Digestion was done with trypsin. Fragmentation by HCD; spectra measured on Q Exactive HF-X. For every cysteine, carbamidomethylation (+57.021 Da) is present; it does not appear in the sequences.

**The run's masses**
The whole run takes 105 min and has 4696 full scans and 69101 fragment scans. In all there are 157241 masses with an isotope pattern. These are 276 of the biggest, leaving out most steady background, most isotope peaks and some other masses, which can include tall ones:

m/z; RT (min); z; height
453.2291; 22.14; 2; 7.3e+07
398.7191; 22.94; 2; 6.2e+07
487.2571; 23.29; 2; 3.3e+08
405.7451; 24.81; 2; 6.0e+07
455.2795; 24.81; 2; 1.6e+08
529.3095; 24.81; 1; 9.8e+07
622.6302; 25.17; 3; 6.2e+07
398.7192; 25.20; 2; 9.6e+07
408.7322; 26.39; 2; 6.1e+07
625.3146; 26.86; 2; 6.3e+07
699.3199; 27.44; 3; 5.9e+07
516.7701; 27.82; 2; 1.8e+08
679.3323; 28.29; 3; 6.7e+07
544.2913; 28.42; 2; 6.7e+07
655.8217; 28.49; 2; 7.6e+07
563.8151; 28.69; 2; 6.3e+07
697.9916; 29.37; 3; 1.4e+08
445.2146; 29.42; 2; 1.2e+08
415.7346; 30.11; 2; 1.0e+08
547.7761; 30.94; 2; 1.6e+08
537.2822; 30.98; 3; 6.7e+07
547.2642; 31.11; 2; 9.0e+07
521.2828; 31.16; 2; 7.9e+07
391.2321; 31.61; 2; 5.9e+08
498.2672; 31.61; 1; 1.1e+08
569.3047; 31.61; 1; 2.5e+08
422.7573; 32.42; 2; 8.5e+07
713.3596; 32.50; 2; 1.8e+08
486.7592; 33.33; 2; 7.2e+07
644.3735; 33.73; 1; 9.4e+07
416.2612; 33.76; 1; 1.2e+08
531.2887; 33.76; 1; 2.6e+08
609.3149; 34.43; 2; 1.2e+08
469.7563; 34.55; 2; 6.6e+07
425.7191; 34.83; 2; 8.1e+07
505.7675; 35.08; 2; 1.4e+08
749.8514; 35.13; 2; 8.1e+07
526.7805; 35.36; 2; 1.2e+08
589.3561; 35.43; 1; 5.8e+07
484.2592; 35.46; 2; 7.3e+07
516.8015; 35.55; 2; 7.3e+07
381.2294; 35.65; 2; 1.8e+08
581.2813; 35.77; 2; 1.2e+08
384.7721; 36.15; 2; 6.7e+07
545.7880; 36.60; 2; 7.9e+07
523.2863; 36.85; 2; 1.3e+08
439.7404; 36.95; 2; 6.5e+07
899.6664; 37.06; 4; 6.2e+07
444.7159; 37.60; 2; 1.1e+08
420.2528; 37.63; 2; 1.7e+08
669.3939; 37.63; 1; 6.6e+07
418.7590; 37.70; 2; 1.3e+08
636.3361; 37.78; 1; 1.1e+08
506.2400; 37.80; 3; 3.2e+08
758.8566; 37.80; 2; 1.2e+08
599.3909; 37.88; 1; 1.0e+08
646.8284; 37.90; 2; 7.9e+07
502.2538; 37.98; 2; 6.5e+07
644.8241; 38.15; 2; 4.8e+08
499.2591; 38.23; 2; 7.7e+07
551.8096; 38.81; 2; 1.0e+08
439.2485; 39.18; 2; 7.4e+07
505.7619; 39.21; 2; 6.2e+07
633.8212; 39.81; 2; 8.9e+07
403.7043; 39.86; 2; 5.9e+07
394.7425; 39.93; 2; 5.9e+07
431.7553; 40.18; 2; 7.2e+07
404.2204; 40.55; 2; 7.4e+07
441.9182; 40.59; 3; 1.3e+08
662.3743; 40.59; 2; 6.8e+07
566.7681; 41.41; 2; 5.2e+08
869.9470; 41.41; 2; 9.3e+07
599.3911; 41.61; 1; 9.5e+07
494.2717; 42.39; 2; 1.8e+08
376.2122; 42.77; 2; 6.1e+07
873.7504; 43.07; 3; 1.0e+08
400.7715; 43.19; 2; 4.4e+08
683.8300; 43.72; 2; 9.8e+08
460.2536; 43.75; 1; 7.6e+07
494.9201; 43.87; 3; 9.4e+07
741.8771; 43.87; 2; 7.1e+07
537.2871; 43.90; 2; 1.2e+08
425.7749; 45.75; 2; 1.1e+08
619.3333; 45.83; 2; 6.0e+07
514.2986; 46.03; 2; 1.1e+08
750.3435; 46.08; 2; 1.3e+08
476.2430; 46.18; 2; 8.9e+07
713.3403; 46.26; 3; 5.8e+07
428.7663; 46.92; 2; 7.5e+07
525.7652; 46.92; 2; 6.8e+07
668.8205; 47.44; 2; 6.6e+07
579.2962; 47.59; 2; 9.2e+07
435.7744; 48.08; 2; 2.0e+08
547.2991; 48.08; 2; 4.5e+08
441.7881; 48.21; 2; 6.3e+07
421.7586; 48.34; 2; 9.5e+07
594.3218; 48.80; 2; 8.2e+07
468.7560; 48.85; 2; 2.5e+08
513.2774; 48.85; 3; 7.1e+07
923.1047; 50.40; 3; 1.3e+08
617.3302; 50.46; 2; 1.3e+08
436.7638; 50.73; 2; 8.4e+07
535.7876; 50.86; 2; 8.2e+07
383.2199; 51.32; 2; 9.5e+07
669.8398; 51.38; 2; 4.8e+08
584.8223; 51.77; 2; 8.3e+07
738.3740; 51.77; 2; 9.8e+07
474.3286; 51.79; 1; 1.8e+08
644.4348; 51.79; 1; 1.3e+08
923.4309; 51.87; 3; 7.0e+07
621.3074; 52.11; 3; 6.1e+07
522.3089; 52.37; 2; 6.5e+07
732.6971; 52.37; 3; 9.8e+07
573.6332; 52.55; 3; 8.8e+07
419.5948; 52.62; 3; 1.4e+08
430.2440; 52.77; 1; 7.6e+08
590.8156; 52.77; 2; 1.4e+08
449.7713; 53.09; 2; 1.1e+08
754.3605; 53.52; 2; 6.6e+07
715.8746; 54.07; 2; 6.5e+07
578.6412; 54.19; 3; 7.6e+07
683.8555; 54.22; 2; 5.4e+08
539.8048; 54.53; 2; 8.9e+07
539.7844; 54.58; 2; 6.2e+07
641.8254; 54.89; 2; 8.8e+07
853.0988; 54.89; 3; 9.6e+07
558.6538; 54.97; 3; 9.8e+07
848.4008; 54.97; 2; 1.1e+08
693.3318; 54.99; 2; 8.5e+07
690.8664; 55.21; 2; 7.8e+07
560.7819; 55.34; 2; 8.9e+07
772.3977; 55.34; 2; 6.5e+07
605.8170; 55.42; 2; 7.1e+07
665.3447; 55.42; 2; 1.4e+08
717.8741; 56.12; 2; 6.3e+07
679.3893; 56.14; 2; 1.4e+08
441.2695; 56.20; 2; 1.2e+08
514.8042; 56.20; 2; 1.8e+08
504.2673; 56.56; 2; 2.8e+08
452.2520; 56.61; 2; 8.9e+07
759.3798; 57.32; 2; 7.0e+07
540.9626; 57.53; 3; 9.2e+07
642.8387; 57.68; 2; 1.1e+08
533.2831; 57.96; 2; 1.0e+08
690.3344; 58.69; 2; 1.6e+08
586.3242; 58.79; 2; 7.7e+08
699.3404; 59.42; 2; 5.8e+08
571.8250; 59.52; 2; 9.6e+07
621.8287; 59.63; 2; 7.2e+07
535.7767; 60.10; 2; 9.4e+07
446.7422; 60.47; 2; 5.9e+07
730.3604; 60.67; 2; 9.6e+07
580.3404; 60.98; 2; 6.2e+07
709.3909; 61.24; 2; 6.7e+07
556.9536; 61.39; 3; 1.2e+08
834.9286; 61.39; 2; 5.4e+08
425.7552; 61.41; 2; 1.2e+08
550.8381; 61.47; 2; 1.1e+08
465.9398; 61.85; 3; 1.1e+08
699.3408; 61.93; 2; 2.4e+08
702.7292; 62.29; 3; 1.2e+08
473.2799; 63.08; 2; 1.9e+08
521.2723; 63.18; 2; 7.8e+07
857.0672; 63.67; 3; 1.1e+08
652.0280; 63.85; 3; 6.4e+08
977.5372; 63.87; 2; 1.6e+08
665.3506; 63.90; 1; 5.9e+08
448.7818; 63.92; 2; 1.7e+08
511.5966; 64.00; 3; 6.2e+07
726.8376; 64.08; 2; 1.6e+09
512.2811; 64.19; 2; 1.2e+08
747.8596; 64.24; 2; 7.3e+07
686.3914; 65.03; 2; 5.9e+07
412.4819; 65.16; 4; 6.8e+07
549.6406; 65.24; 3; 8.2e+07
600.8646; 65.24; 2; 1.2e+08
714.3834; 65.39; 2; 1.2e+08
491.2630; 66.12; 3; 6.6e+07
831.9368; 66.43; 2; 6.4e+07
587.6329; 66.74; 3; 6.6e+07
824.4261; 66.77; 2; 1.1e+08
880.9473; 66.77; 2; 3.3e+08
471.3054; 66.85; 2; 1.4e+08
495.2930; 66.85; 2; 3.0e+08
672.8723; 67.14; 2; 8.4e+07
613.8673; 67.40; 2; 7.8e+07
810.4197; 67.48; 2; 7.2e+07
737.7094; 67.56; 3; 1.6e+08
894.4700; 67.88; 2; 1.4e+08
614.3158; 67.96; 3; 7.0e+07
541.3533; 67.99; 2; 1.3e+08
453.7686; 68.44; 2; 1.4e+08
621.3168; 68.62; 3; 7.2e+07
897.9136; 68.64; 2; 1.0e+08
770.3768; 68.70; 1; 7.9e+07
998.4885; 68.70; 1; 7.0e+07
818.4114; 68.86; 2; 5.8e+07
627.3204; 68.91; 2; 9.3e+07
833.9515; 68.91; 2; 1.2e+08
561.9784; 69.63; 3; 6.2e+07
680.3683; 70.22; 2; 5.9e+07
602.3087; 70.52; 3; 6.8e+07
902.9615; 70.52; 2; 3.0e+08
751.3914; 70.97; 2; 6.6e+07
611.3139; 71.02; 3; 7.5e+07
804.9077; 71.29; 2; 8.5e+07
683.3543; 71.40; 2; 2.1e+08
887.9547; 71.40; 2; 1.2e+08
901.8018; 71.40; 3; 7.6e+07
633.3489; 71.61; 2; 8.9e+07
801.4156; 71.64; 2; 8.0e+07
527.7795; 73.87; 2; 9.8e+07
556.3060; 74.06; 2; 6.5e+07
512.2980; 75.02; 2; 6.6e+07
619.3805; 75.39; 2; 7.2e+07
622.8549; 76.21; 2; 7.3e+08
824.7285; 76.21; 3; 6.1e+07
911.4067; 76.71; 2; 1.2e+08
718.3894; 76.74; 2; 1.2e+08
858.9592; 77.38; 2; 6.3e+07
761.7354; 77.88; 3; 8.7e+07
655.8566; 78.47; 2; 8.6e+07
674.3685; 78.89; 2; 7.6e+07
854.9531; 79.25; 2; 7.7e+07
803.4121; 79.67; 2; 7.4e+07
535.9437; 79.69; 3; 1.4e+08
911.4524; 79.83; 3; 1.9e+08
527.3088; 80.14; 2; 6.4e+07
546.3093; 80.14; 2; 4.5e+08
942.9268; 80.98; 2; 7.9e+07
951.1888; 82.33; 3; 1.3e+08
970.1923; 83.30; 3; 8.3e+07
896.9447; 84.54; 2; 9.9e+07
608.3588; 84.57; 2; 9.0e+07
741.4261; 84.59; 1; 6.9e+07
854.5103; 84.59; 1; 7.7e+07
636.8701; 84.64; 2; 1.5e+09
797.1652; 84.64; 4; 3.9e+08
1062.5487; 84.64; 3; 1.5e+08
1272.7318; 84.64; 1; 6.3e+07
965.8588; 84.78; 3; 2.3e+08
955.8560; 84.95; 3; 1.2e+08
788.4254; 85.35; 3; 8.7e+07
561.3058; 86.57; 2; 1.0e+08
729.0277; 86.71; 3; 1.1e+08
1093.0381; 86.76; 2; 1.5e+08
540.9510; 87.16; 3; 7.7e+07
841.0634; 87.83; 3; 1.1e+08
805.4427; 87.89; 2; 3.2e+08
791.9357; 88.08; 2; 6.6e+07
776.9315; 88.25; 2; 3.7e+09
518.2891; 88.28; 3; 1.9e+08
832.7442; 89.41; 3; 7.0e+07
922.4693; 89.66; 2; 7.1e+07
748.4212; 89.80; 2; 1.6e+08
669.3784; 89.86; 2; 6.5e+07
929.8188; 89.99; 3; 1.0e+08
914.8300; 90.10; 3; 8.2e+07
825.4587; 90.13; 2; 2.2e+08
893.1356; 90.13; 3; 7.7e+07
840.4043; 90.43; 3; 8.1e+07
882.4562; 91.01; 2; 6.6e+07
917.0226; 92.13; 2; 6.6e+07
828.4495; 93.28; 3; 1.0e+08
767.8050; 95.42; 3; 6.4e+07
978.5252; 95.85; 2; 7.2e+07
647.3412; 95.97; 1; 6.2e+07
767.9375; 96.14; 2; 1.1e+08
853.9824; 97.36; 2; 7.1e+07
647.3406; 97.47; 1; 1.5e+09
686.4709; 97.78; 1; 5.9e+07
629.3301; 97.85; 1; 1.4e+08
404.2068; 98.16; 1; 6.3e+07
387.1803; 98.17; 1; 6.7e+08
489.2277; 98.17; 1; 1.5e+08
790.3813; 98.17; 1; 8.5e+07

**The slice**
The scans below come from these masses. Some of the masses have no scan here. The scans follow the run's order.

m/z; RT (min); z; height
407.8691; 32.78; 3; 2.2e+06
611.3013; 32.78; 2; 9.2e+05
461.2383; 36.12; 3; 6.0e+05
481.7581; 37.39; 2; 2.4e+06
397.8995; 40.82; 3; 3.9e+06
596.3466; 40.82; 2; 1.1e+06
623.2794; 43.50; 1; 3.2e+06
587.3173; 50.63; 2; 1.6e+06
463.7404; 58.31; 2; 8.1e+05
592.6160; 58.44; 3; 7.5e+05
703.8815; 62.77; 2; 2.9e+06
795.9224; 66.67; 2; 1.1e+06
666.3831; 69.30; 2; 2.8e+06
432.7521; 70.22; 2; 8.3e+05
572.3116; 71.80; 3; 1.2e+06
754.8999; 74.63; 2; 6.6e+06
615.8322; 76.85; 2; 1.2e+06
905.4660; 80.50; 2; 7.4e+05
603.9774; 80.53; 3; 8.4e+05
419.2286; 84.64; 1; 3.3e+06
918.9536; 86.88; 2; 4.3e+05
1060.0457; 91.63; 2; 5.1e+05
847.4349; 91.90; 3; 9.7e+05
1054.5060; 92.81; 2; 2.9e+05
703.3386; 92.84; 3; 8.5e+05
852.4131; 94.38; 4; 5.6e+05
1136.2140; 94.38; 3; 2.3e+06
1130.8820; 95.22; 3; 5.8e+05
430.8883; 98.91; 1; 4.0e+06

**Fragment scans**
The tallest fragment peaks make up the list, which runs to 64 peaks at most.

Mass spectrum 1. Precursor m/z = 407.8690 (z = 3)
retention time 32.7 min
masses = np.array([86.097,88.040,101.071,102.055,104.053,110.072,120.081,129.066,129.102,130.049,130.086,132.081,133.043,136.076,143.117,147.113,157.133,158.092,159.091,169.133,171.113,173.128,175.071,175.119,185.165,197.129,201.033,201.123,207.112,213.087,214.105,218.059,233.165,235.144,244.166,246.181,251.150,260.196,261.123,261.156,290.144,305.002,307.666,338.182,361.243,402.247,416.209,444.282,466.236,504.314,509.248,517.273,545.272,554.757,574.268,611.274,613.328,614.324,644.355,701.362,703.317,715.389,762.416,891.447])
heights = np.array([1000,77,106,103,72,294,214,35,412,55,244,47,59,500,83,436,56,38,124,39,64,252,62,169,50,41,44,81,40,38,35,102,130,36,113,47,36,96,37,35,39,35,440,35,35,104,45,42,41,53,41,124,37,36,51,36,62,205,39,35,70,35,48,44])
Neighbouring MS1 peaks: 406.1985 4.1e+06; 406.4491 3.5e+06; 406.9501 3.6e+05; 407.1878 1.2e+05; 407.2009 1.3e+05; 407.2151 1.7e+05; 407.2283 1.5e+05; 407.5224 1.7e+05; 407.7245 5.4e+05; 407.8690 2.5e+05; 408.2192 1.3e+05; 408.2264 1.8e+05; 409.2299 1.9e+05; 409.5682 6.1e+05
Best candidate: IGCETYHTLK, 99%
Assignments: 147.113 y1; 260.196 y2; 361.243 y3; 762.416 y6; 891.447 y7; 554.757 y9++; 171.113 b2; 129.102 y1-H2O; 130.086 y1-NH3; 143.117 a2; 86.097 imm(L/I); 102.055 imm(E); 110.072 imm(H); 133.043 imm(C(cam)); 136.076 imm(Y)

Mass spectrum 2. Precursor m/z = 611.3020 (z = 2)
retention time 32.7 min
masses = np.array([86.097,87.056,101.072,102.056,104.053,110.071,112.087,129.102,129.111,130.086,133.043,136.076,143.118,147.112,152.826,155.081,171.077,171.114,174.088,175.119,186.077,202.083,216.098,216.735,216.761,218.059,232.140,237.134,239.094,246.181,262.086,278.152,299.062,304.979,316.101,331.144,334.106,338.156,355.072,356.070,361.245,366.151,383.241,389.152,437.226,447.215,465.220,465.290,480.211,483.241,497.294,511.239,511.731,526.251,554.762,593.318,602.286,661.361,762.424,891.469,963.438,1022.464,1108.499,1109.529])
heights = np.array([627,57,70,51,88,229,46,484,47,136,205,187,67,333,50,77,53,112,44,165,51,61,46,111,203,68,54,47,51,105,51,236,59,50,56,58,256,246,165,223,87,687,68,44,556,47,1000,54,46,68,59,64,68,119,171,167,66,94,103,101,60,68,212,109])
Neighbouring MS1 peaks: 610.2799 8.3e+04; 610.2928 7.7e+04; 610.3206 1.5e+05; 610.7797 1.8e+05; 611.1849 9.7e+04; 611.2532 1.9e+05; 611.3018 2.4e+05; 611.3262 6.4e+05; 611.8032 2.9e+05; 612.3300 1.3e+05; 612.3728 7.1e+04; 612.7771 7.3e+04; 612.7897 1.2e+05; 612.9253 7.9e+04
The same neutral mass as scan 1, at another charge and at about the same time. The peaks in common include that scan's b2, y1, y3, y6 and y9++.
Best candidate: IGCETYHTLK, 99%
Assignments: 147.112 y1; 361.245 y3; 661.361 y5; 762.424 y6; 891.469 y7; 526.251 y8++; 1108.499 y9; 554.762 y9++; 171.114 b2; 331.144 b3; 129.102 y1-H2O; 130.086 y1-NH3; 437.226 y7-H2O++; 143.118 a2; 602.286 precursor-H2O++; 86.097 imm(L/I); 102.056 imm(E); 110.071 imm(H); 133.043 imm(C(cam)); 136.076 imm(Y)

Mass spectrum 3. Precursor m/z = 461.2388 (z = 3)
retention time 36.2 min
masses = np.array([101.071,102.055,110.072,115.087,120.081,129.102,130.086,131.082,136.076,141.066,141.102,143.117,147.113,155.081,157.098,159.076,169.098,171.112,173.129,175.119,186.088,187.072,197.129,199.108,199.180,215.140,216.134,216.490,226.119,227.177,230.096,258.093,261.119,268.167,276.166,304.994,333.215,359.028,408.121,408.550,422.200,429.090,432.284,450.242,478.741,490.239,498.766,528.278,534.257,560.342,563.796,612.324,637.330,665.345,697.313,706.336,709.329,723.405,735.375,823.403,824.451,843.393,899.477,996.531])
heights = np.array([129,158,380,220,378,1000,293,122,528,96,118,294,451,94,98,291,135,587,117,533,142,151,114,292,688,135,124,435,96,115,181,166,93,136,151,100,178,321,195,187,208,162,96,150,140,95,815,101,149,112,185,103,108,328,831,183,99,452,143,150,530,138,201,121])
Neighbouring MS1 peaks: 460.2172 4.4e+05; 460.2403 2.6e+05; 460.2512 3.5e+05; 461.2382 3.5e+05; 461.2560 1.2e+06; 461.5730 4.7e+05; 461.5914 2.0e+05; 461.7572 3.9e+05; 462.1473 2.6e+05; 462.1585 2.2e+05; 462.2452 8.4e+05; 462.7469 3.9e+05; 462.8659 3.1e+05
Best candidate: TGPAVIHCSAGVGR, 99%
Assignments: 175.119 y1; 706.336 y7; 843.393 y8; 422.200 y8++; 478.741 y9++; 528.278 y10++; 563.796 y11++; 612.324 y12++; 408.550 y12+++; 159.076 b2; 141.066 b2-H2O; 131.082 a2; 110.072 imm(H)

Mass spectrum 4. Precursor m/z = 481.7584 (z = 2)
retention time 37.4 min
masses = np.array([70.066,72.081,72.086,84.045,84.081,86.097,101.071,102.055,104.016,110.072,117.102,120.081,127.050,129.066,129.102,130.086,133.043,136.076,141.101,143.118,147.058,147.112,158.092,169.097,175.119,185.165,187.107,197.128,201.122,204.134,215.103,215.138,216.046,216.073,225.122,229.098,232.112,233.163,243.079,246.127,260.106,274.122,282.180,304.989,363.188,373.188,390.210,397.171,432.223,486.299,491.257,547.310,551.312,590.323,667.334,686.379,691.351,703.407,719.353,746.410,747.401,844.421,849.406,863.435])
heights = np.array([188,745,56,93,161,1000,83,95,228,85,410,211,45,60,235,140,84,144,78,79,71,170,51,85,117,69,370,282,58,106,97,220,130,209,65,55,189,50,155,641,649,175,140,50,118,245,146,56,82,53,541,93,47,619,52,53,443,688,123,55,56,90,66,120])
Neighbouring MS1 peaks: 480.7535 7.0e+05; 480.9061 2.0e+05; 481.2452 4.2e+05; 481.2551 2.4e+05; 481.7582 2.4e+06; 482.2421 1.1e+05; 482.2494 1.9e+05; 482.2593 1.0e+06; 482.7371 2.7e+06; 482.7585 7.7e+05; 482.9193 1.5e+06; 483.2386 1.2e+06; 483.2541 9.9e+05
Best candidate: VCLVTGASR, 99%
Assignments: 175.119 y1; 390.210 y4; 491.257 y5; 590.323 y6; 703.407 y7; 863.435 y8; 432.223 y8++; 260.106 b2; 373.188 b3; 158.092 y1-NH3; 686.379 y7-NH3; 232.112 a2; 101.071 int. GA-CO; 129.066 int. GA; 201.122 int. VT; 246.127 int. CL-CO; 274.122 int. CL; 72.081 imm(V); 86.097 imm(L/I); 133.043 imm(C(cam))

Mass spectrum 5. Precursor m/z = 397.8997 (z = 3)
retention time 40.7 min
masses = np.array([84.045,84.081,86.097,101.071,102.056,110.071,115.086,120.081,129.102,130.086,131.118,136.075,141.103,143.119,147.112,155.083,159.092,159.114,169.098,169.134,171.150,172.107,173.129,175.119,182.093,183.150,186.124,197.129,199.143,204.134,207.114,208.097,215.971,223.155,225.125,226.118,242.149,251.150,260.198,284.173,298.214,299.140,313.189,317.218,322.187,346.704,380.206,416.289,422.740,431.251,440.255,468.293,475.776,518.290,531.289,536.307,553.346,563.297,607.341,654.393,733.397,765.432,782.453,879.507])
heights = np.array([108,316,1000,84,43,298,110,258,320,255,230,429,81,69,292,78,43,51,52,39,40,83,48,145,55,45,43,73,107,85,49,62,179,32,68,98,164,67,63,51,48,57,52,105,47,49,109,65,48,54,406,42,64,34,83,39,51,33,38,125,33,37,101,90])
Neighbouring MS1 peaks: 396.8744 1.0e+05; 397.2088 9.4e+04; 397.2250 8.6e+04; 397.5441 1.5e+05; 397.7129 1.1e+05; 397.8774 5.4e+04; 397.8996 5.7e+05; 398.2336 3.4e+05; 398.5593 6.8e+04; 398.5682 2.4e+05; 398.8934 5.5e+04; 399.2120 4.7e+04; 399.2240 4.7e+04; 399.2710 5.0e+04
Best candidate: LQAPQTHVGLK, 99%
Assignments: 147.112 y1; 260.198 y2; 317.218 y3; 159.114 y3++; 416.289 y4; 553.346 y5; 654.393 y6; 782.453 y7; 879.507 y8; 440.255 y8++; 475.776 y9++; 242.149 b2; 313.189 b3; 129.102 y1-H2O; 130.086 y1-NH3; 765.432 y7-NH3; 431.251 y8-H2O++; 531.289 y10-NH3++; 225.125 b2-NH3; 141.103 int. AP-CO; 169.098 int. AP; 226.118 int. PQ; 563.297 int. PQTHV; 84.045 imm(Q-NH3); 84.081 imm(K-NH3); 86.097 imm(L/I); 101.071 imm(Q); 110.071 imm(H)

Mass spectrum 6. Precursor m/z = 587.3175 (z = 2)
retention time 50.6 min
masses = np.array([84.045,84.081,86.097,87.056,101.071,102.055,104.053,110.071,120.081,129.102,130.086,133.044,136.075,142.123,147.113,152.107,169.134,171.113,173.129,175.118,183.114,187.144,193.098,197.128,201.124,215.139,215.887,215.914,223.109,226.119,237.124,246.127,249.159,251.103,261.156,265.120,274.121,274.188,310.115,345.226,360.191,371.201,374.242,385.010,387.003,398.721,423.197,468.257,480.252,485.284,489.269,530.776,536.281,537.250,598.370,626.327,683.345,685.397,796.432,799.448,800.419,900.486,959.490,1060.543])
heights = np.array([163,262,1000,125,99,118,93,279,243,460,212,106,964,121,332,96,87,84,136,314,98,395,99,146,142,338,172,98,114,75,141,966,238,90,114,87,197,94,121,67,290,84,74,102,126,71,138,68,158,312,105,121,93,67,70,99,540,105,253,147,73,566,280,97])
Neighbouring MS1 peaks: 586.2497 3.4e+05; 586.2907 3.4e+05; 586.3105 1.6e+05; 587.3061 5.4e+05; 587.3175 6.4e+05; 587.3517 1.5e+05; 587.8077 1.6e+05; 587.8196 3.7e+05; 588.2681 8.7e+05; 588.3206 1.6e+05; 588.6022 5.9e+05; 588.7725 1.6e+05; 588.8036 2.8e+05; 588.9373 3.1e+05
Best candidate: LTYIGHDINK, 99%
Assignments: 147.113 y1; 261.156 y2; 374.242 y3; 489.269 y4; 626.327 y5; 683.345 y6; 796.432 y7; 398.721 y7++; 959.490 y8; 480.252 y8++; 1060.543 y9; 530.776 y9++; 215.139 b2; 129.102 y1-H2O; 130.086 y1-NH3; 197.128 b2-H2O; 360.191 b3-H2O; 187.144 a2; 171.113 int. IG; 237.124 int. TY-CO; 265.120 int. TY; 310.115 int. GHD; 423.197 int. IGHD; 84.081 imm(K-NH3); 86.097 imm(L/I); 87.056 imm(N); 110.071 imm(H); 136.075 imm(Y)

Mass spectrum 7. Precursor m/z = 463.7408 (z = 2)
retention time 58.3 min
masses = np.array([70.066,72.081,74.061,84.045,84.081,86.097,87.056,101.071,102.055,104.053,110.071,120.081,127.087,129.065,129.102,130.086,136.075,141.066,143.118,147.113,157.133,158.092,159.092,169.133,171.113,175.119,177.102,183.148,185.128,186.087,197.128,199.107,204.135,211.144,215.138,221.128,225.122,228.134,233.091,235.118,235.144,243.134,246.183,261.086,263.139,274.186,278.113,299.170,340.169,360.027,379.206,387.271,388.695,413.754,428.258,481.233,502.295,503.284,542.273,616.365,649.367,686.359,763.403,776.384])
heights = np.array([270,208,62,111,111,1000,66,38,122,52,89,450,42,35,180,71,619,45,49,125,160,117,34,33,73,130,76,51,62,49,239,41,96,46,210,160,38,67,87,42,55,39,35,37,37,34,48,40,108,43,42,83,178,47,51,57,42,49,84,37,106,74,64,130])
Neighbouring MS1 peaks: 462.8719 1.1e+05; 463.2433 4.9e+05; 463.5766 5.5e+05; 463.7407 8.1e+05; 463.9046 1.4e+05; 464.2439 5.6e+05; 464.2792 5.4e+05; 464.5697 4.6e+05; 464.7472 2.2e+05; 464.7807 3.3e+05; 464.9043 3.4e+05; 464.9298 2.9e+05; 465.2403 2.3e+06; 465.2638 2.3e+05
Best candidate: YNFDIVR, 99%
Assignments: 175.119 y1; 274.186 y2; 387.271 y3; 502.295 y4; 649.367 y5; 763.403 y6; 278.113 b2; 158.092 y1-NH3; 261.086 b2-NH3; 72.081 imm(V); 86.097 imm(L/I); 87.056 imm(N); 120.081 imm(F); 136.075 imm(Y)

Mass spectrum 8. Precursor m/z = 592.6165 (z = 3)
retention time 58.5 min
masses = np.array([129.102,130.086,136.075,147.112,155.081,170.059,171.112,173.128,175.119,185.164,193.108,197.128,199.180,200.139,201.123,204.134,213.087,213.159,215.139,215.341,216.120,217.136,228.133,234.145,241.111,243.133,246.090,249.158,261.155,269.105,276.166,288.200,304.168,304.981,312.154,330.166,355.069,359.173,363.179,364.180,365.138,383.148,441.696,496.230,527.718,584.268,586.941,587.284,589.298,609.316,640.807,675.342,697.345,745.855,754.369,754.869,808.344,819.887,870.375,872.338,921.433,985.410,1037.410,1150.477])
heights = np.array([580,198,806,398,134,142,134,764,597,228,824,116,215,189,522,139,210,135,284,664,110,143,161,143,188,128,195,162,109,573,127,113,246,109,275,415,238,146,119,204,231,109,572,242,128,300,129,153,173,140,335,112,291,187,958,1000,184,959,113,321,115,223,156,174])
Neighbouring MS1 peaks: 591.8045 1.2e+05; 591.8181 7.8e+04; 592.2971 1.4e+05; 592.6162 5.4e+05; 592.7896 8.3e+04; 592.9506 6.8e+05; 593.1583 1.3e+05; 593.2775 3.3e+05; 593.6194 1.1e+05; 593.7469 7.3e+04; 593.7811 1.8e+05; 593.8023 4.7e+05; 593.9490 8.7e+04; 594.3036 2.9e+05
Best candidate: HMNLILGDCDEFRR, 99%
Assignments: 175.119 y1; 304.168 y4++; 441.696 y6++; 527.718 y8++; 584.268 y9++; 640.807 y10++; 697.345 y11++; 754.369 y12++; 819.887 y13++; 269.105 b2; 383.148 b3; 496.230 b4; 609.316 b5; 1037.410 y8-NH3; 1150.477 y9-NH3; 745.855 y12-NH3++; 365.138 b3-H2O; 241.111 a2; 586.941 precursor-NH3+++; 359.173 int. MNL; 754.869 y12++ iso1

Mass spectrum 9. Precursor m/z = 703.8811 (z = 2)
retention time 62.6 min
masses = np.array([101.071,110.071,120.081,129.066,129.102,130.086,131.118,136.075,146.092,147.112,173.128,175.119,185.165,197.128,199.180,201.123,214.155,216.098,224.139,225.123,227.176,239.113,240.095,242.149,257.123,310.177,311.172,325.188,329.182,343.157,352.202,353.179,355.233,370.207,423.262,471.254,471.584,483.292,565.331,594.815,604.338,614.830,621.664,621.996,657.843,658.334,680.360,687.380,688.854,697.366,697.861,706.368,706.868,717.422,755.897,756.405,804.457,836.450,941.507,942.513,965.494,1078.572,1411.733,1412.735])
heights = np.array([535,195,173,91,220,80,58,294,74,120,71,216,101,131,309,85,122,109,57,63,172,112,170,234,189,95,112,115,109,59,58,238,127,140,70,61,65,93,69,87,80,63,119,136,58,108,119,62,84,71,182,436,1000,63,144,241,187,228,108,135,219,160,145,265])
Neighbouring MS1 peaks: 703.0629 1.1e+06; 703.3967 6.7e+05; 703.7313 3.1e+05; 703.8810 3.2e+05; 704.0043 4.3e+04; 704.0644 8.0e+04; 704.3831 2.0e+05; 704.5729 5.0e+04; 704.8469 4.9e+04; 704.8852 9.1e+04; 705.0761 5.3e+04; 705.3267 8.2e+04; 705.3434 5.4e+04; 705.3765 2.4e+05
Best candidate: LSQLEGVDAALYK, 99%
Assignments: 147.112 y1; 310.177 y2; 423.262 y3; 565.331 y5; 680.360 y6; 836.450 y8; 965.494 y9; 1078.572 y10; 201.123 b2; 329.182 b3; 129.102 y1-H2O; 130.086 y1-NH3; 594.815 y11-H2O++; 311.172 b3-H2O; 173.128 a2; 101.071 imm(Q); 136.075 imm(Y)

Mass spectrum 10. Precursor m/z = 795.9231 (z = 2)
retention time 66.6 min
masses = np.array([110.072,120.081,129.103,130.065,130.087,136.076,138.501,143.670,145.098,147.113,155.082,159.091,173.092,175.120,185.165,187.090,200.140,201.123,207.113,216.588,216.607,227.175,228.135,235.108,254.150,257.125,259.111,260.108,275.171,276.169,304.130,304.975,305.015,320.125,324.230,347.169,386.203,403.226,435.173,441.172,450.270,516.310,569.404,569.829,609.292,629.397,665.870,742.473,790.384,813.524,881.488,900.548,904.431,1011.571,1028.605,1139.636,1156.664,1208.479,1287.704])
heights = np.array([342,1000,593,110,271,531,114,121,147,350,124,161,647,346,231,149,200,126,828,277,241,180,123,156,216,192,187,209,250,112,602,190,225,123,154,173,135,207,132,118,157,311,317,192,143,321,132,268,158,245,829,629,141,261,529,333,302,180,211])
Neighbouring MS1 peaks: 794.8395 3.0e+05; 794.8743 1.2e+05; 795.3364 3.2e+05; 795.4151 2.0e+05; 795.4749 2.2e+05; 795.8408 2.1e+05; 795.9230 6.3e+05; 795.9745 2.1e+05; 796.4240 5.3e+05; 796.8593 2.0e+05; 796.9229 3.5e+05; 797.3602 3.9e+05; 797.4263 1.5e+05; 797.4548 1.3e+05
Best candidate: TAMMQQSALLLQGAK, 99%
Assignments: 147.113 y1; 275.171 y3; 403.226 y4; 516.310 y5; 629.397 y6; 742.473 y7; 813.524 y8; 900.548 y9; 1028.605 y10; 1156.664 y11; 1287.704 y12; 173.092 b2; 304.130 b3; 435.173 b4; 129.103 y1-H2O; 130.087 y1-NH3; 200.140 y2-H2O; 201.123 y2-NH3; 386.203 y4-NH3; 1011.571 y10-NH3; 1139.636 y11-NH3; 569.829 y11-H2O++; 155.082 b2-H2O; 145.098 a2; 227.175 int. LL; 257.125 int. QQ; 260.108 int. MQ

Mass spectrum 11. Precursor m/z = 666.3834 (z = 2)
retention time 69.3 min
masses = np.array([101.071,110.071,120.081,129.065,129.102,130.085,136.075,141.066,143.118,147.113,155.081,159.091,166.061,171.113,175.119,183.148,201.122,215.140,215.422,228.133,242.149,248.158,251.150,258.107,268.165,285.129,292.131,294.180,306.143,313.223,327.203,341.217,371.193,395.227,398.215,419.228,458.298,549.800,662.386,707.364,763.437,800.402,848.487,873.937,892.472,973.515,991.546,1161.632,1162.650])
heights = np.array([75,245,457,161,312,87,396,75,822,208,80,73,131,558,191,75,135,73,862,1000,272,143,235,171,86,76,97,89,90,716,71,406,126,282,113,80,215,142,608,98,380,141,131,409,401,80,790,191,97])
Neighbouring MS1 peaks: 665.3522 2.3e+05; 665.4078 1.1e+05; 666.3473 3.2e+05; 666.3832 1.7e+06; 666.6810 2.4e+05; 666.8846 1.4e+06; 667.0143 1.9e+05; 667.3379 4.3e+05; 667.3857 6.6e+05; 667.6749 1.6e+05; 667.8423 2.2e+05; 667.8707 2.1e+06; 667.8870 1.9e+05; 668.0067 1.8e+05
Best candidate: VAGIVETPGIFTK, 99%
Assignments: 147.113 y1; 248.158 y2; 395.227 y3; 662.386 y6; 763.437 y7; 892.472 y8; 991.546 y9; 1161.632 y11; 171.113 b2; 228.133 b3; 341.217 b4; 129.102 y1-H2O; 130.085 y1-NH3; 143.118 a2; 313.223 a4; 101.071 int. AG-CO; 129.065 int. AG; 155.081 int. PG; 242.149 int. AGI; 268.165 int. PGI; 419.228 int. GIFT; 120.081 imm(F)

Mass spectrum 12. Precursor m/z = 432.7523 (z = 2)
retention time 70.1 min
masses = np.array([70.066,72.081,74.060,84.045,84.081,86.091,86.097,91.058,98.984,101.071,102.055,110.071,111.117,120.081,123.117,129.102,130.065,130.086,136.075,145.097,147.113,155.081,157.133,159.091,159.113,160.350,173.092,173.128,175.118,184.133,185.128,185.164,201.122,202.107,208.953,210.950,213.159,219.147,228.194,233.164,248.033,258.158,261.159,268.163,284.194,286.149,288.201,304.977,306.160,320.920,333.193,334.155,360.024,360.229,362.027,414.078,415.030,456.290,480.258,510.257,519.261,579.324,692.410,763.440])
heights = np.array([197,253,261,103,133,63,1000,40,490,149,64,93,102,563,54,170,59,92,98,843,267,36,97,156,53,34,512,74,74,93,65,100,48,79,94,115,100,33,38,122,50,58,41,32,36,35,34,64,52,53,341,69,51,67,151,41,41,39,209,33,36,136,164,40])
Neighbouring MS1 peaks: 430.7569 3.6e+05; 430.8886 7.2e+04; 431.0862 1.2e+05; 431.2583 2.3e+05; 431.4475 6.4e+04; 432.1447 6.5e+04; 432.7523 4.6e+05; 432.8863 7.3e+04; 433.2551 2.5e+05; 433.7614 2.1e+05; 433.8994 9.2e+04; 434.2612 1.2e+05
Best candidate: TALVFWK, 98%
Assignments: 147.113 y1; 333.193 y2; 480.258 y3; 579.324 y4; 692.410 y5; 763.440 y6; 173.092 b2; 129.102 y1-H2O; 130.086 y1-NH3; 155.081 b2-H2O; 268.163 b3-H2O; 74.060 a1; 145.097 a2; 157.133 int. AL-CO; 185.128 int. AL; 185.164 int. LV-CO; 213.159 int. LV; 284.194 int. ALV; 306.160 int. FW-CO; 334.155 int. FW; 360.229 int. LVF; 72.081 imm(V); 84.081 imm(K-NH3); 86.097 imm(L/I); 120.081 imm(F); 159.091 imm(W)

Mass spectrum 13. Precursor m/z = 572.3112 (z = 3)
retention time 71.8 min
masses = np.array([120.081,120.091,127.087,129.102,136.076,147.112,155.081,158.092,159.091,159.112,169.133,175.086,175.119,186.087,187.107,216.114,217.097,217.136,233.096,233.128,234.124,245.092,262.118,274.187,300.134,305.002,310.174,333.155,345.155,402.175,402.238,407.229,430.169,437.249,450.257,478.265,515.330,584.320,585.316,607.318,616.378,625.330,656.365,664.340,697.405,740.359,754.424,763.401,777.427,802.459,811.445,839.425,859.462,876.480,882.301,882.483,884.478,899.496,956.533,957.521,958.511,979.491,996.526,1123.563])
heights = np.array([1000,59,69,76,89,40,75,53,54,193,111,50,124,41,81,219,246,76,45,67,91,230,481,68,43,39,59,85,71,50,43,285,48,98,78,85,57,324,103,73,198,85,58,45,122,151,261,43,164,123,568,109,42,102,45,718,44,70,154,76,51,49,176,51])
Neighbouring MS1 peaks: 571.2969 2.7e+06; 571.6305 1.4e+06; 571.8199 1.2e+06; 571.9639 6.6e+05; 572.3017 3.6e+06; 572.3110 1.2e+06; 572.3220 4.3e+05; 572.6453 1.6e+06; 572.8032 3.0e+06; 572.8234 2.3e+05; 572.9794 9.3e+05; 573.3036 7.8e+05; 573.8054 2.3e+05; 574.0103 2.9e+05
Best candidate: LLHDQLGVVDFAPYK, 99%
Assignments: 147.112 y1; 310.174 y2; 407.229 y3; 478.265 y4; 625.330 y5; 740.359 y6; 839.425 y7; 607.318 b5; 777.427 b7; 876.480 b8; 129.102 y1-H2O; 859.462 b8-NH3; 120.081 imm(F); 136.076 imm(Y)
Probable second peptide in the scan: FNAGGLFYVR, charge 2, m/z 572.30; its peaks: 175.119 y1; 262.118 b2; 274.187 y2; 333.155 b3; 437.249 y3; 584.320 y4; 697.405 y5; 754.424 y6; 811.445 y7; 882.483 y8; 996.526 y9

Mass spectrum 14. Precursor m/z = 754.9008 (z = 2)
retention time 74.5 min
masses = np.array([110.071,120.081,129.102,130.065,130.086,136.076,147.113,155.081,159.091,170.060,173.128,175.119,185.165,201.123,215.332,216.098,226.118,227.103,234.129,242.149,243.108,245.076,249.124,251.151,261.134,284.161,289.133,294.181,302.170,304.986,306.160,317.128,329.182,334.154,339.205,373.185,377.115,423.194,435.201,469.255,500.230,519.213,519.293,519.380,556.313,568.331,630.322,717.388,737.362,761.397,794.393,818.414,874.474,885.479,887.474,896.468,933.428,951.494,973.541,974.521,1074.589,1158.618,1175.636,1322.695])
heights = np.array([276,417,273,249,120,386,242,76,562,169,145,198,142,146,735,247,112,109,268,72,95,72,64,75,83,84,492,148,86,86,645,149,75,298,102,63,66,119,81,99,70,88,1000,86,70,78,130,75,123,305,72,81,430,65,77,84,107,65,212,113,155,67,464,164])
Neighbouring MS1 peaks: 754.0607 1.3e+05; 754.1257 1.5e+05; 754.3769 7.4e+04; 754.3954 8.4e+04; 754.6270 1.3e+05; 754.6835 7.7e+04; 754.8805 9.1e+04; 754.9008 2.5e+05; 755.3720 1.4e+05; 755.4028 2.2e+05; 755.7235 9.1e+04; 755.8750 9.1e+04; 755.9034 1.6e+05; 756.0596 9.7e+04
Best candidate: WFTTVINQPQFK, 99%
Assignments: 147.113 y1; 294.181 y2; 519.293 y4; 761.397 y6; 874.474 y7; 973.541 y8; 1074.589 y9; 1175.636 y10; 1322.695 y11; 334.154 b2; 435.201 b3; 129.102 y1-H2O; 130.086 y1-NH3; 630.322 y5-NH3; 1158.618 y10-NH3; 306.160 a2; 173.128 int. TV-CO; 201.123 int. TV; 226.118 int. QP; 243.108 int. NQ; 249.124 int. FT; 284.161 int. TTV-H2O; 302.170 int. TTV; 373.185 int. PQF; 120.081 imm(F); 159.091 imm(W)

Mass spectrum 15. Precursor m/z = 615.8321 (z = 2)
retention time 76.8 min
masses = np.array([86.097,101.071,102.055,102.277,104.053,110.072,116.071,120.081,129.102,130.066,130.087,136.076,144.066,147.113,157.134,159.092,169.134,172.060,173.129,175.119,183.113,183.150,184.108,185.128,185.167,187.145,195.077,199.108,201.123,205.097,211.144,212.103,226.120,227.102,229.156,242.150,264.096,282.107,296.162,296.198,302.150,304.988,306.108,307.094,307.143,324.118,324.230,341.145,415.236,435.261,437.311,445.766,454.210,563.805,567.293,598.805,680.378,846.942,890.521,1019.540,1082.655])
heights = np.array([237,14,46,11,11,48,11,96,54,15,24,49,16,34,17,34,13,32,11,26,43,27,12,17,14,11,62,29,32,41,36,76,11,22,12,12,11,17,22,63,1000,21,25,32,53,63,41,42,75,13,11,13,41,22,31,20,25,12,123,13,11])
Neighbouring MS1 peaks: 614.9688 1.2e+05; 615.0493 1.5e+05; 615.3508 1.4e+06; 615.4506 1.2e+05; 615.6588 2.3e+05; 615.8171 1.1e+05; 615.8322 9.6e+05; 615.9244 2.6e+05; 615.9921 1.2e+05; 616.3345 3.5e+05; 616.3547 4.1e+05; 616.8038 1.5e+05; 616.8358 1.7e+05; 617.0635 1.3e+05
Best candidate: NPEPLLLFCK, 99%
Assignments: 147.113 y1; 307.143 y2; 454.210 y3; 567.293 y4; 680.378 y5; 890.521 y7; 445.766 y7++; 212.103 b2; 341.145 b3; 129.102 y1-H2O; 130.087 y1-NH3; 195.077 b2-NH3; 324.118 b3-NH3; 184.108 a2; 324.230 int. PLL; 437.311 int. PLLL; 86.097 imm(L/I); 102.055 imm(E); 120.081 imm(F)

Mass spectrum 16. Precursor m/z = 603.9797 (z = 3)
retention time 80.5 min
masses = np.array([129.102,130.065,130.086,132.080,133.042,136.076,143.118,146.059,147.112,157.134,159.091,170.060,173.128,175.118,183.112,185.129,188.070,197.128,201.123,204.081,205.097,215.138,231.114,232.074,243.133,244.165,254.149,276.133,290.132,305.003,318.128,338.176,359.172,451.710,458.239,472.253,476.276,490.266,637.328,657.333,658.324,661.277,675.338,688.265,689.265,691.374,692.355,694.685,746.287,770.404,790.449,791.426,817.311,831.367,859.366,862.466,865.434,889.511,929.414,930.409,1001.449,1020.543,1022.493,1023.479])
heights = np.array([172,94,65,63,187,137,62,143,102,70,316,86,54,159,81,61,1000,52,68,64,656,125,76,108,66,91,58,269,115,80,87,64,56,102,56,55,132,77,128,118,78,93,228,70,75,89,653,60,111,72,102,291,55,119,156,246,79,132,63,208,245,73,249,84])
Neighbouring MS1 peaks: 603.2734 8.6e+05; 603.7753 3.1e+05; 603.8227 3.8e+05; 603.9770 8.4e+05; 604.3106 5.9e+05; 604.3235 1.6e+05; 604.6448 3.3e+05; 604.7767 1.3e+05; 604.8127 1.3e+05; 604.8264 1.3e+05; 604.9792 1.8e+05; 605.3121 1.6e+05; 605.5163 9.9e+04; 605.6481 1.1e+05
Best candidate: QFTVQAICAVSETISR, 99%
Assignments: 175.118 y1; 476.276 y4; 692.355 y6; 791.426 y7; 862.466 y8; 1022.493 y9; 276.133 b2; 675.338 b6; 359.172 b3-H2O; 458.239 b4-H2O; 657.333 b6-H2O; 658.324 b6-NH3; 318.128 int. SET; 133.042 imm(C(cam))

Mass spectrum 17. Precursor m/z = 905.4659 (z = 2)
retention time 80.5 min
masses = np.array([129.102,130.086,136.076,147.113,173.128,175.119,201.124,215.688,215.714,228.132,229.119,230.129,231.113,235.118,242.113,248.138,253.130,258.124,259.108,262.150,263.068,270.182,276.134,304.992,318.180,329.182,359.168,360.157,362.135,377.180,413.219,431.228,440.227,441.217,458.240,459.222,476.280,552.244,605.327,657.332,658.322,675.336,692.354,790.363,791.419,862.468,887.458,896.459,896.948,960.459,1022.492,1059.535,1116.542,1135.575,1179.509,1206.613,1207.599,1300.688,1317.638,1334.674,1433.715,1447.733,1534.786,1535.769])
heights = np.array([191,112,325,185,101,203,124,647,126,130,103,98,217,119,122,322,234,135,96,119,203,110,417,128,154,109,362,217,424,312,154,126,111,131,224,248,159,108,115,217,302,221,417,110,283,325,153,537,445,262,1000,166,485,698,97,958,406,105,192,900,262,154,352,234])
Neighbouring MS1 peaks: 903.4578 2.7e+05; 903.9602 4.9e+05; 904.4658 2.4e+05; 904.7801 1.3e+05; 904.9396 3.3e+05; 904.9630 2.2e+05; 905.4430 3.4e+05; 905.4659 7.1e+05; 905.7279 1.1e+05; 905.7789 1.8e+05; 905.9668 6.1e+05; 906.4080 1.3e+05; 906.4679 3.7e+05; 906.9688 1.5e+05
The same neutral mass as scan 16, in a different charge state and at about the same time. Recurring here: that scan's b2, b6, y1, y4, y6, y7, y8 and y9.
Best candidate: QFTVQAICAVSETISR, 99%
Assignments: 175.119 y1; 262.150 y2; 476.280 y4; 605.327 y5; 692.354 y6; 791.419 y7; 862.468 y8; 1022.492 y9; 1135.575 y10; 1206.613 y11; 1334.674 y12; 1433.715 y13; 1534.786 y14; 276.134 b2; 377.180 b3; 675.336 b6; 258.124 b2-H2O; 259.108 b2-NH3; 359.168 b3-H2O; 360.157 b3-NH3; 458.240 b4-H2O; 459.222 b4-NH3; 657.332 b6-H2O; 658.322 b6-NH3; 248.138 a2; 896.459 precursor-H2O++; 896.948 precursor-NH3++; 173.128 int. TV-CO; 201.124 int. TV; 228.132 int. VQ; 329.182 int. TVQ

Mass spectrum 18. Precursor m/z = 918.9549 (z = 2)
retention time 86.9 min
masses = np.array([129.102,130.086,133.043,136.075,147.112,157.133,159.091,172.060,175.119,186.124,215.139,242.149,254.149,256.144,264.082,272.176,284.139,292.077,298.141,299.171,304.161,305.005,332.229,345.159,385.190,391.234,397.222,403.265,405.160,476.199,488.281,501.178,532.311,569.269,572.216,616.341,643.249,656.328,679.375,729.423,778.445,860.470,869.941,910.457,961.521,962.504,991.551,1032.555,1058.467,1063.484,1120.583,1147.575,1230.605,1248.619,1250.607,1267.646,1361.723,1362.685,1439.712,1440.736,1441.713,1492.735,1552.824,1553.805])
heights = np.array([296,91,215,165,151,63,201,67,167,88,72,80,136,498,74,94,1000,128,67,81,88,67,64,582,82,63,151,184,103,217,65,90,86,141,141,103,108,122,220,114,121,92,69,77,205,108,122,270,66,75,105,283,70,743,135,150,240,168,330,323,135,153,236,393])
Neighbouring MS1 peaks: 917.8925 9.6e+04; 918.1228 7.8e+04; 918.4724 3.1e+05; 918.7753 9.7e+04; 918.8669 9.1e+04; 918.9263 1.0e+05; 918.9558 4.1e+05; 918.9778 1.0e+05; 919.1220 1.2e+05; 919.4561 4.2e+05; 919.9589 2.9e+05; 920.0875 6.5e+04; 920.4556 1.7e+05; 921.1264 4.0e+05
Best candidate: ALCMITDATMLQAIER, 99%
Assignments: 175.119 y1; 304.161 y2; 488.281 y4; 616.341 y5; 729.423 y6; 860.470 y7; 961.521 y8; 1032.555 y9; 1147.575 y10; 1248.619 y11; 1361.723 y12; 1492.735 y13; 345.159 b3; 476.199 b4; 1230.605 y11-H2O; 157.133 a2; 405.160 int. LCM; 133.043 imm(C(cam))

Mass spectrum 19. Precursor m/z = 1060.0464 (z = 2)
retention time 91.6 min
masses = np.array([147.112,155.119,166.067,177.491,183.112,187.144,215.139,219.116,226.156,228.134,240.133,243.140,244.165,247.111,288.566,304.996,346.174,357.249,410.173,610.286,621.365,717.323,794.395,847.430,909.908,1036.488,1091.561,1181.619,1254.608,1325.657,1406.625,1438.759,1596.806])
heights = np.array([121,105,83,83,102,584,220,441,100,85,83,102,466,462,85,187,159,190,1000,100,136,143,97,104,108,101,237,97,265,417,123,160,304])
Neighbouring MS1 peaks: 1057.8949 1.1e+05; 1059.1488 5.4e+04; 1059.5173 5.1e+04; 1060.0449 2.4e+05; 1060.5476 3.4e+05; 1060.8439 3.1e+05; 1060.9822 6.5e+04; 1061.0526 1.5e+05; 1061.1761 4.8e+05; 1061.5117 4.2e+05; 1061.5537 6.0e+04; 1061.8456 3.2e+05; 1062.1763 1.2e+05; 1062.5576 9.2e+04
Best candidate: M(ox)VYLSALAYADNVATYIPK, 99%
Assignments: 147.112 y1; 244.165 y2; 357.249 y3; 621.365 y5; 1091.561 y10; 1325.657 y12; 1438.759 y13; 1596.806 y15; 247.111 b2; 410.173 b3; 610.286 b5; 226.156 y2-H2O; 183.112 b2-CH4SO; 346.174 b3-CH4SO; 847.430 b8-H2O; 219.116 a2

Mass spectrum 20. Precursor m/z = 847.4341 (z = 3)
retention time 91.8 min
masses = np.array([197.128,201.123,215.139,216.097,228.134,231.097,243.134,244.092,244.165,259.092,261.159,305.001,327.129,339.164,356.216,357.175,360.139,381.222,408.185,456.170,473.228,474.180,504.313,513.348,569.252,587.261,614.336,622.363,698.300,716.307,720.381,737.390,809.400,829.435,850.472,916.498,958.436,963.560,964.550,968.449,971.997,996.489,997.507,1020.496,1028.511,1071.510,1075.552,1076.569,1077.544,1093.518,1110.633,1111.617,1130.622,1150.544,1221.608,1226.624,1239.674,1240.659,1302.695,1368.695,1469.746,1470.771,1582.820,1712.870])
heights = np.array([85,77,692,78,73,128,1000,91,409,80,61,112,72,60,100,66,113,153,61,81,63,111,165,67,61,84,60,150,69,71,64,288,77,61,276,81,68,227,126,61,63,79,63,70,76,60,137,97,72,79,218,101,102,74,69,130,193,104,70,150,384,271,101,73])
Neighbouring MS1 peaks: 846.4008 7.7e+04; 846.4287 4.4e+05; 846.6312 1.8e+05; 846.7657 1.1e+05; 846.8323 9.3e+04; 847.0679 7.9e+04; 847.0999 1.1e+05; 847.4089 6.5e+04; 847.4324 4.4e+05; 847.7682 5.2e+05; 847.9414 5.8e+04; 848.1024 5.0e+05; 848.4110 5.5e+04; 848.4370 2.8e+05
Best candidate: IEIENTEEITEEFLLDQLHPK, 99%
Assignments: 244.165 y2; 381.222 y3; 622.363 y5; 737.390 y6; 850.472 y7; 963.560 y8; 1110.633 y9; 1239.674 y10; 1368.695 y11; 1469.746 y12; 1582.820 y13; 1028.511 y17++; 243.134 b2; 356.216 b3; 958.436 b8; 1071.510 b9; 215.139 a2; 216.097 int. NT; 231.097 int. TE; 244.092 int. EN; 259.092 int. EE; 261.159 int. FL; 339.164 int. IEN-H2O; 357.175 int. IEN; 360.139 int. TEE; 474.180 int. ENTE

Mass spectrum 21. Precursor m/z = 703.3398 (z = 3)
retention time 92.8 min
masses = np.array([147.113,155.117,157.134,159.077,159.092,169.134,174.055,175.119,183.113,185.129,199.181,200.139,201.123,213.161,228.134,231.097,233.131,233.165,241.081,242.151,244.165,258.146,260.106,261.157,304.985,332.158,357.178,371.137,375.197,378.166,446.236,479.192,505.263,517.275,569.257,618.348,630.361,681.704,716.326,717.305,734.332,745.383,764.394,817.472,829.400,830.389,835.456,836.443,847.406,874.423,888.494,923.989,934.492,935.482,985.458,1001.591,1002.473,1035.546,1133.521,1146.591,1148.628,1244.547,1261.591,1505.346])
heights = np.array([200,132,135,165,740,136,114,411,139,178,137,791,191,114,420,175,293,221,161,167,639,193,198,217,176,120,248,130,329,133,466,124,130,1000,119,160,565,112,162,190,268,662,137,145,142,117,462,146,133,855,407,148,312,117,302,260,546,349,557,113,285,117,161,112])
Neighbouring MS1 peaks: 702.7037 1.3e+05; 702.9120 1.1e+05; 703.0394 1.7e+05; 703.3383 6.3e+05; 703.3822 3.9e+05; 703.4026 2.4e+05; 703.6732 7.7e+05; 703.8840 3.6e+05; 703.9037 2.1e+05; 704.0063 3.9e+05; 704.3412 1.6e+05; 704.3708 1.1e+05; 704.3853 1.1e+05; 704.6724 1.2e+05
Best candidate: NLETEFLQMQEDLAAAER, 99%
Assignments: 175.119 y1; 375.197 y3; 446.236 y4; 517.275 y5; 630.361 y6; 745.383 y7; 874.423 y8; 1002.473 y9; 1133.521 y10; 1261.591 y11; 228.134 b2; 357.178 b3; 734.332 b6; 847.406 b7; 985.458 y9-NH3; 1244.547 y11-NH3; 569.257 b5-H2O; 716.326 b6-H2O; 717.305 b6-NH3; 829.400 b7-H2O; 830.389 b7-NH3; 200.139 a2; 157.134 int. LA-CO; 185.129 int. LA; 231.097 int. ET; 233.165 int. FL-CO; 242.151 int. LQ; 260.106 int. QM; 261.157 int. FL; 378.166 int. TEF

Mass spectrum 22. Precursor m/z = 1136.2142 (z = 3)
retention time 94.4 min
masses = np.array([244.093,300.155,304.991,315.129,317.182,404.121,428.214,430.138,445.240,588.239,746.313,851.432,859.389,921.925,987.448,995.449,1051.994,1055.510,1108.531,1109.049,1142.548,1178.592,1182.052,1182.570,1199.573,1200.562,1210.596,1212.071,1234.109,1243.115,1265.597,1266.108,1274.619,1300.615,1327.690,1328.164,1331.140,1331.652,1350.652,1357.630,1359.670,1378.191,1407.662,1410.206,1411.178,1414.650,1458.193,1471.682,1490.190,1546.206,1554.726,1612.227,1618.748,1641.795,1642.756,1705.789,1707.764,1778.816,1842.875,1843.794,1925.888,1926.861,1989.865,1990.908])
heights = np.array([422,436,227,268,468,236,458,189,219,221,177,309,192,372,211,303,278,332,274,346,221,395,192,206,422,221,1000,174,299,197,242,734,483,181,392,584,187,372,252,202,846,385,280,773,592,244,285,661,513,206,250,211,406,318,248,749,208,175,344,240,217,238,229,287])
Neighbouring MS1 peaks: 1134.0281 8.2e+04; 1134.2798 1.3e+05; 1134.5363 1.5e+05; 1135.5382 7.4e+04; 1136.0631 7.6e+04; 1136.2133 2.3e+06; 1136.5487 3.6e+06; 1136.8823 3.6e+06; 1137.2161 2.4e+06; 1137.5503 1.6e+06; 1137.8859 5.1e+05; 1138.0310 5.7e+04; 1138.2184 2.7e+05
Best candidate: LADQCTGLQGFLIFHSFGGGTGSGFSSLLM(ox)ER, 99%
Assignments: 851.432 y7; 1055.510 y9; 1142.548 y10; 1199.573 y11; 1300.615 y12; 1357.630 y13; 1414.650 y14; 1471.682 y15; 1618.748 y16; 1705.789 y17; 1842.875 y18; 921.925 y18++; 995.449 y19++; 1051.994 y20++; 1108.531 y21++; 1210.596 y23++; 1274.619 y24++; 1331.140 y25++; 1359.670 y26++; 1410.206 y27++; 1490.190 y28++; 300.155 b3; 428.214 b4; 588.239 b5; 746.313 b7; 859.389 b8; 987.448 b9; 1178.592 y23-CH4SO++; 1265.597 y24-H2O++; 1266.108 y24-NH3++; 1350.652 y26-H2O++; 1378.191 y27-CH4SO++; 244.093 int. DQ; 315.129 int. ADQ; 404.121 int. DQC; 1331.652 y25++ iso1

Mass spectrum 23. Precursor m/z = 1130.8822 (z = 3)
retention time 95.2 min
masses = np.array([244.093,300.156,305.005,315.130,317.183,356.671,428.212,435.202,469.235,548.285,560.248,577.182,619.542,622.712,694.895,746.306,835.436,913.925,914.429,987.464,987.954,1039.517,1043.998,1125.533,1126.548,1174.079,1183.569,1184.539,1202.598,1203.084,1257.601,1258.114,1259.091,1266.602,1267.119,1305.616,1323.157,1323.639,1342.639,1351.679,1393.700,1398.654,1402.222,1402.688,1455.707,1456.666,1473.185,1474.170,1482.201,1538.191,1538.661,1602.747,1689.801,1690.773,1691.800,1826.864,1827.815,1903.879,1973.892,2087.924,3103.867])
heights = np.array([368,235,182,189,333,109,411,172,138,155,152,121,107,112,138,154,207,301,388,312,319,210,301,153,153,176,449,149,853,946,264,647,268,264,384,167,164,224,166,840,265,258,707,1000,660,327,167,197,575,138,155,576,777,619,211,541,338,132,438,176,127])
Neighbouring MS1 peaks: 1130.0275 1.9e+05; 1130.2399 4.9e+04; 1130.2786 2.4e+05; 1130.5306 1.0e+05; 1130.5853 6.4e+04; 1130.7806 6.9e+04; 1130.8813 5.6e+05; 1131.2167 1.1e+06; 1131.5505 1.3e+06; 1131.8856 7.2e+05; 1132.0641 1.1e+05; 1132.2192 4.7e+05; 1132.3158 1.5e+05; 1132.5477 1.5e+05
Compared with scan 22, the neutral mass is about 16.00 Da lighter. Recurring here: scan 22's b3, b4, b7 and b9. Moved by the same mass: scan 22's y7 to 835.436, y9 to 1039.517, y10 to 1126.548, y11 to 1183.569, y14 to 1398.654.
Best candidate: LADQCTGLQGFLIFHSFGGGTGSGFSSLLMER, 99%
Assignments: 435.202 y3; 548.285 y4; 835.436 y7; 1039.517 y9; 1126.548 y10; 1183.569 y11; 1398.654 y14; 1455.707 y15; 1602.747 y16; 1689.801 y17; 1826.864 y18; 913.925 y18++; 1973.892 y19; 1043.998 y20++; 1174.079 y22++; 1202.598 y23++; 1266.602 y24++; 1323.157 y25++; 1351.679 y26++; 1402.222 y27++; 1482.201 y28++; 300.156 b3; 428.212 b4; 746.306 b7; 987.464 b9; 1323.639 y13-H2O; 1257.601 y24-H2O++; 1258.114 y24-NH3++; 1393.700 y27-NH3++; 1473.185 y28-H2O++; 244.093 int. DQ; 315.130 int. ADQ; 914.429 y18++ iso1

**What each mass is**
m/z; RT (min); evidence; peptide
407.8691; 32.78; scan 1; IGCETYHTLK
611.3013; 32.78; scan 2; IGCETYHTLK
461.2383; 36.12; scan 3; TGPAVIHCSAGVGR
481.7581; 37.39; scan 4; VCLVTGASR
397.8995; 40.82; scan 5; LQAPQTHVGLK
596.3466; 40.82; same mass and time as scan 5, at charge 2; LQAPQTHVGLK
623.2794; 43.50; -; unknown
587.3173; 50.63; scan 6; LTYIGHDINK
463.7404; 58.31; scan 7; YNFDIVR
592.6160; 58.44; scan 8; HMNLILGDCDEFRR
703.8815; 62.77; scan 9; LSQLEGVDAALYK
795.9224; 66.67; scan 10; TAMMQQSALLLQGAK
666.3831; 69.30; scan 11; VAGIVETPGIFTK
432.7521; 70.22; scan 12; TALVFWK
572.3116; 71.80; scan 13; LLHDQLGVVDFAPYK
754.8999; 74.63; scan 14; WFTTVINQPQFK
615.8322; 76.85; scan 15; NPEPLLLFCK
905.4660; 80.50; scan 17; QFTVQAICAVSETISR
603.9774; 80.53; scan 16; QFTVQAICAVSETISR
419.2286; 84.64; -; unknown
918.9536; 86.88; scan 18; ALCMITDATMLQAIER
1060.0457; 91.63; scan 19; M(ox)VYLSALAYADNVATYIPK
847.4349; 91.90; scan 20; IEIENTEEITEEFLLDQLHPK
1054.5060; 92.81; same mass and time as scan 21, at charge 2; NLETEFLQMQEDLAAAER
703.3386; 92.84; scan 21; NLETEFLQMQEDLAAAER
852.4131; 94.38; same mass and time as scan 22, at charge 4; LADQCTGLQGFLIFHSFGGGTGSGFSSLLM(ox)ER
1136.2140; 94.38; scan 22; LADQCTGLQGFLIFHSFGGGTGSGFSSLLM(ox)ER
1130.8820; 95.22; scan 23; LADQCTGLQGFLIFHSFGGGTGSGFSSLLMER
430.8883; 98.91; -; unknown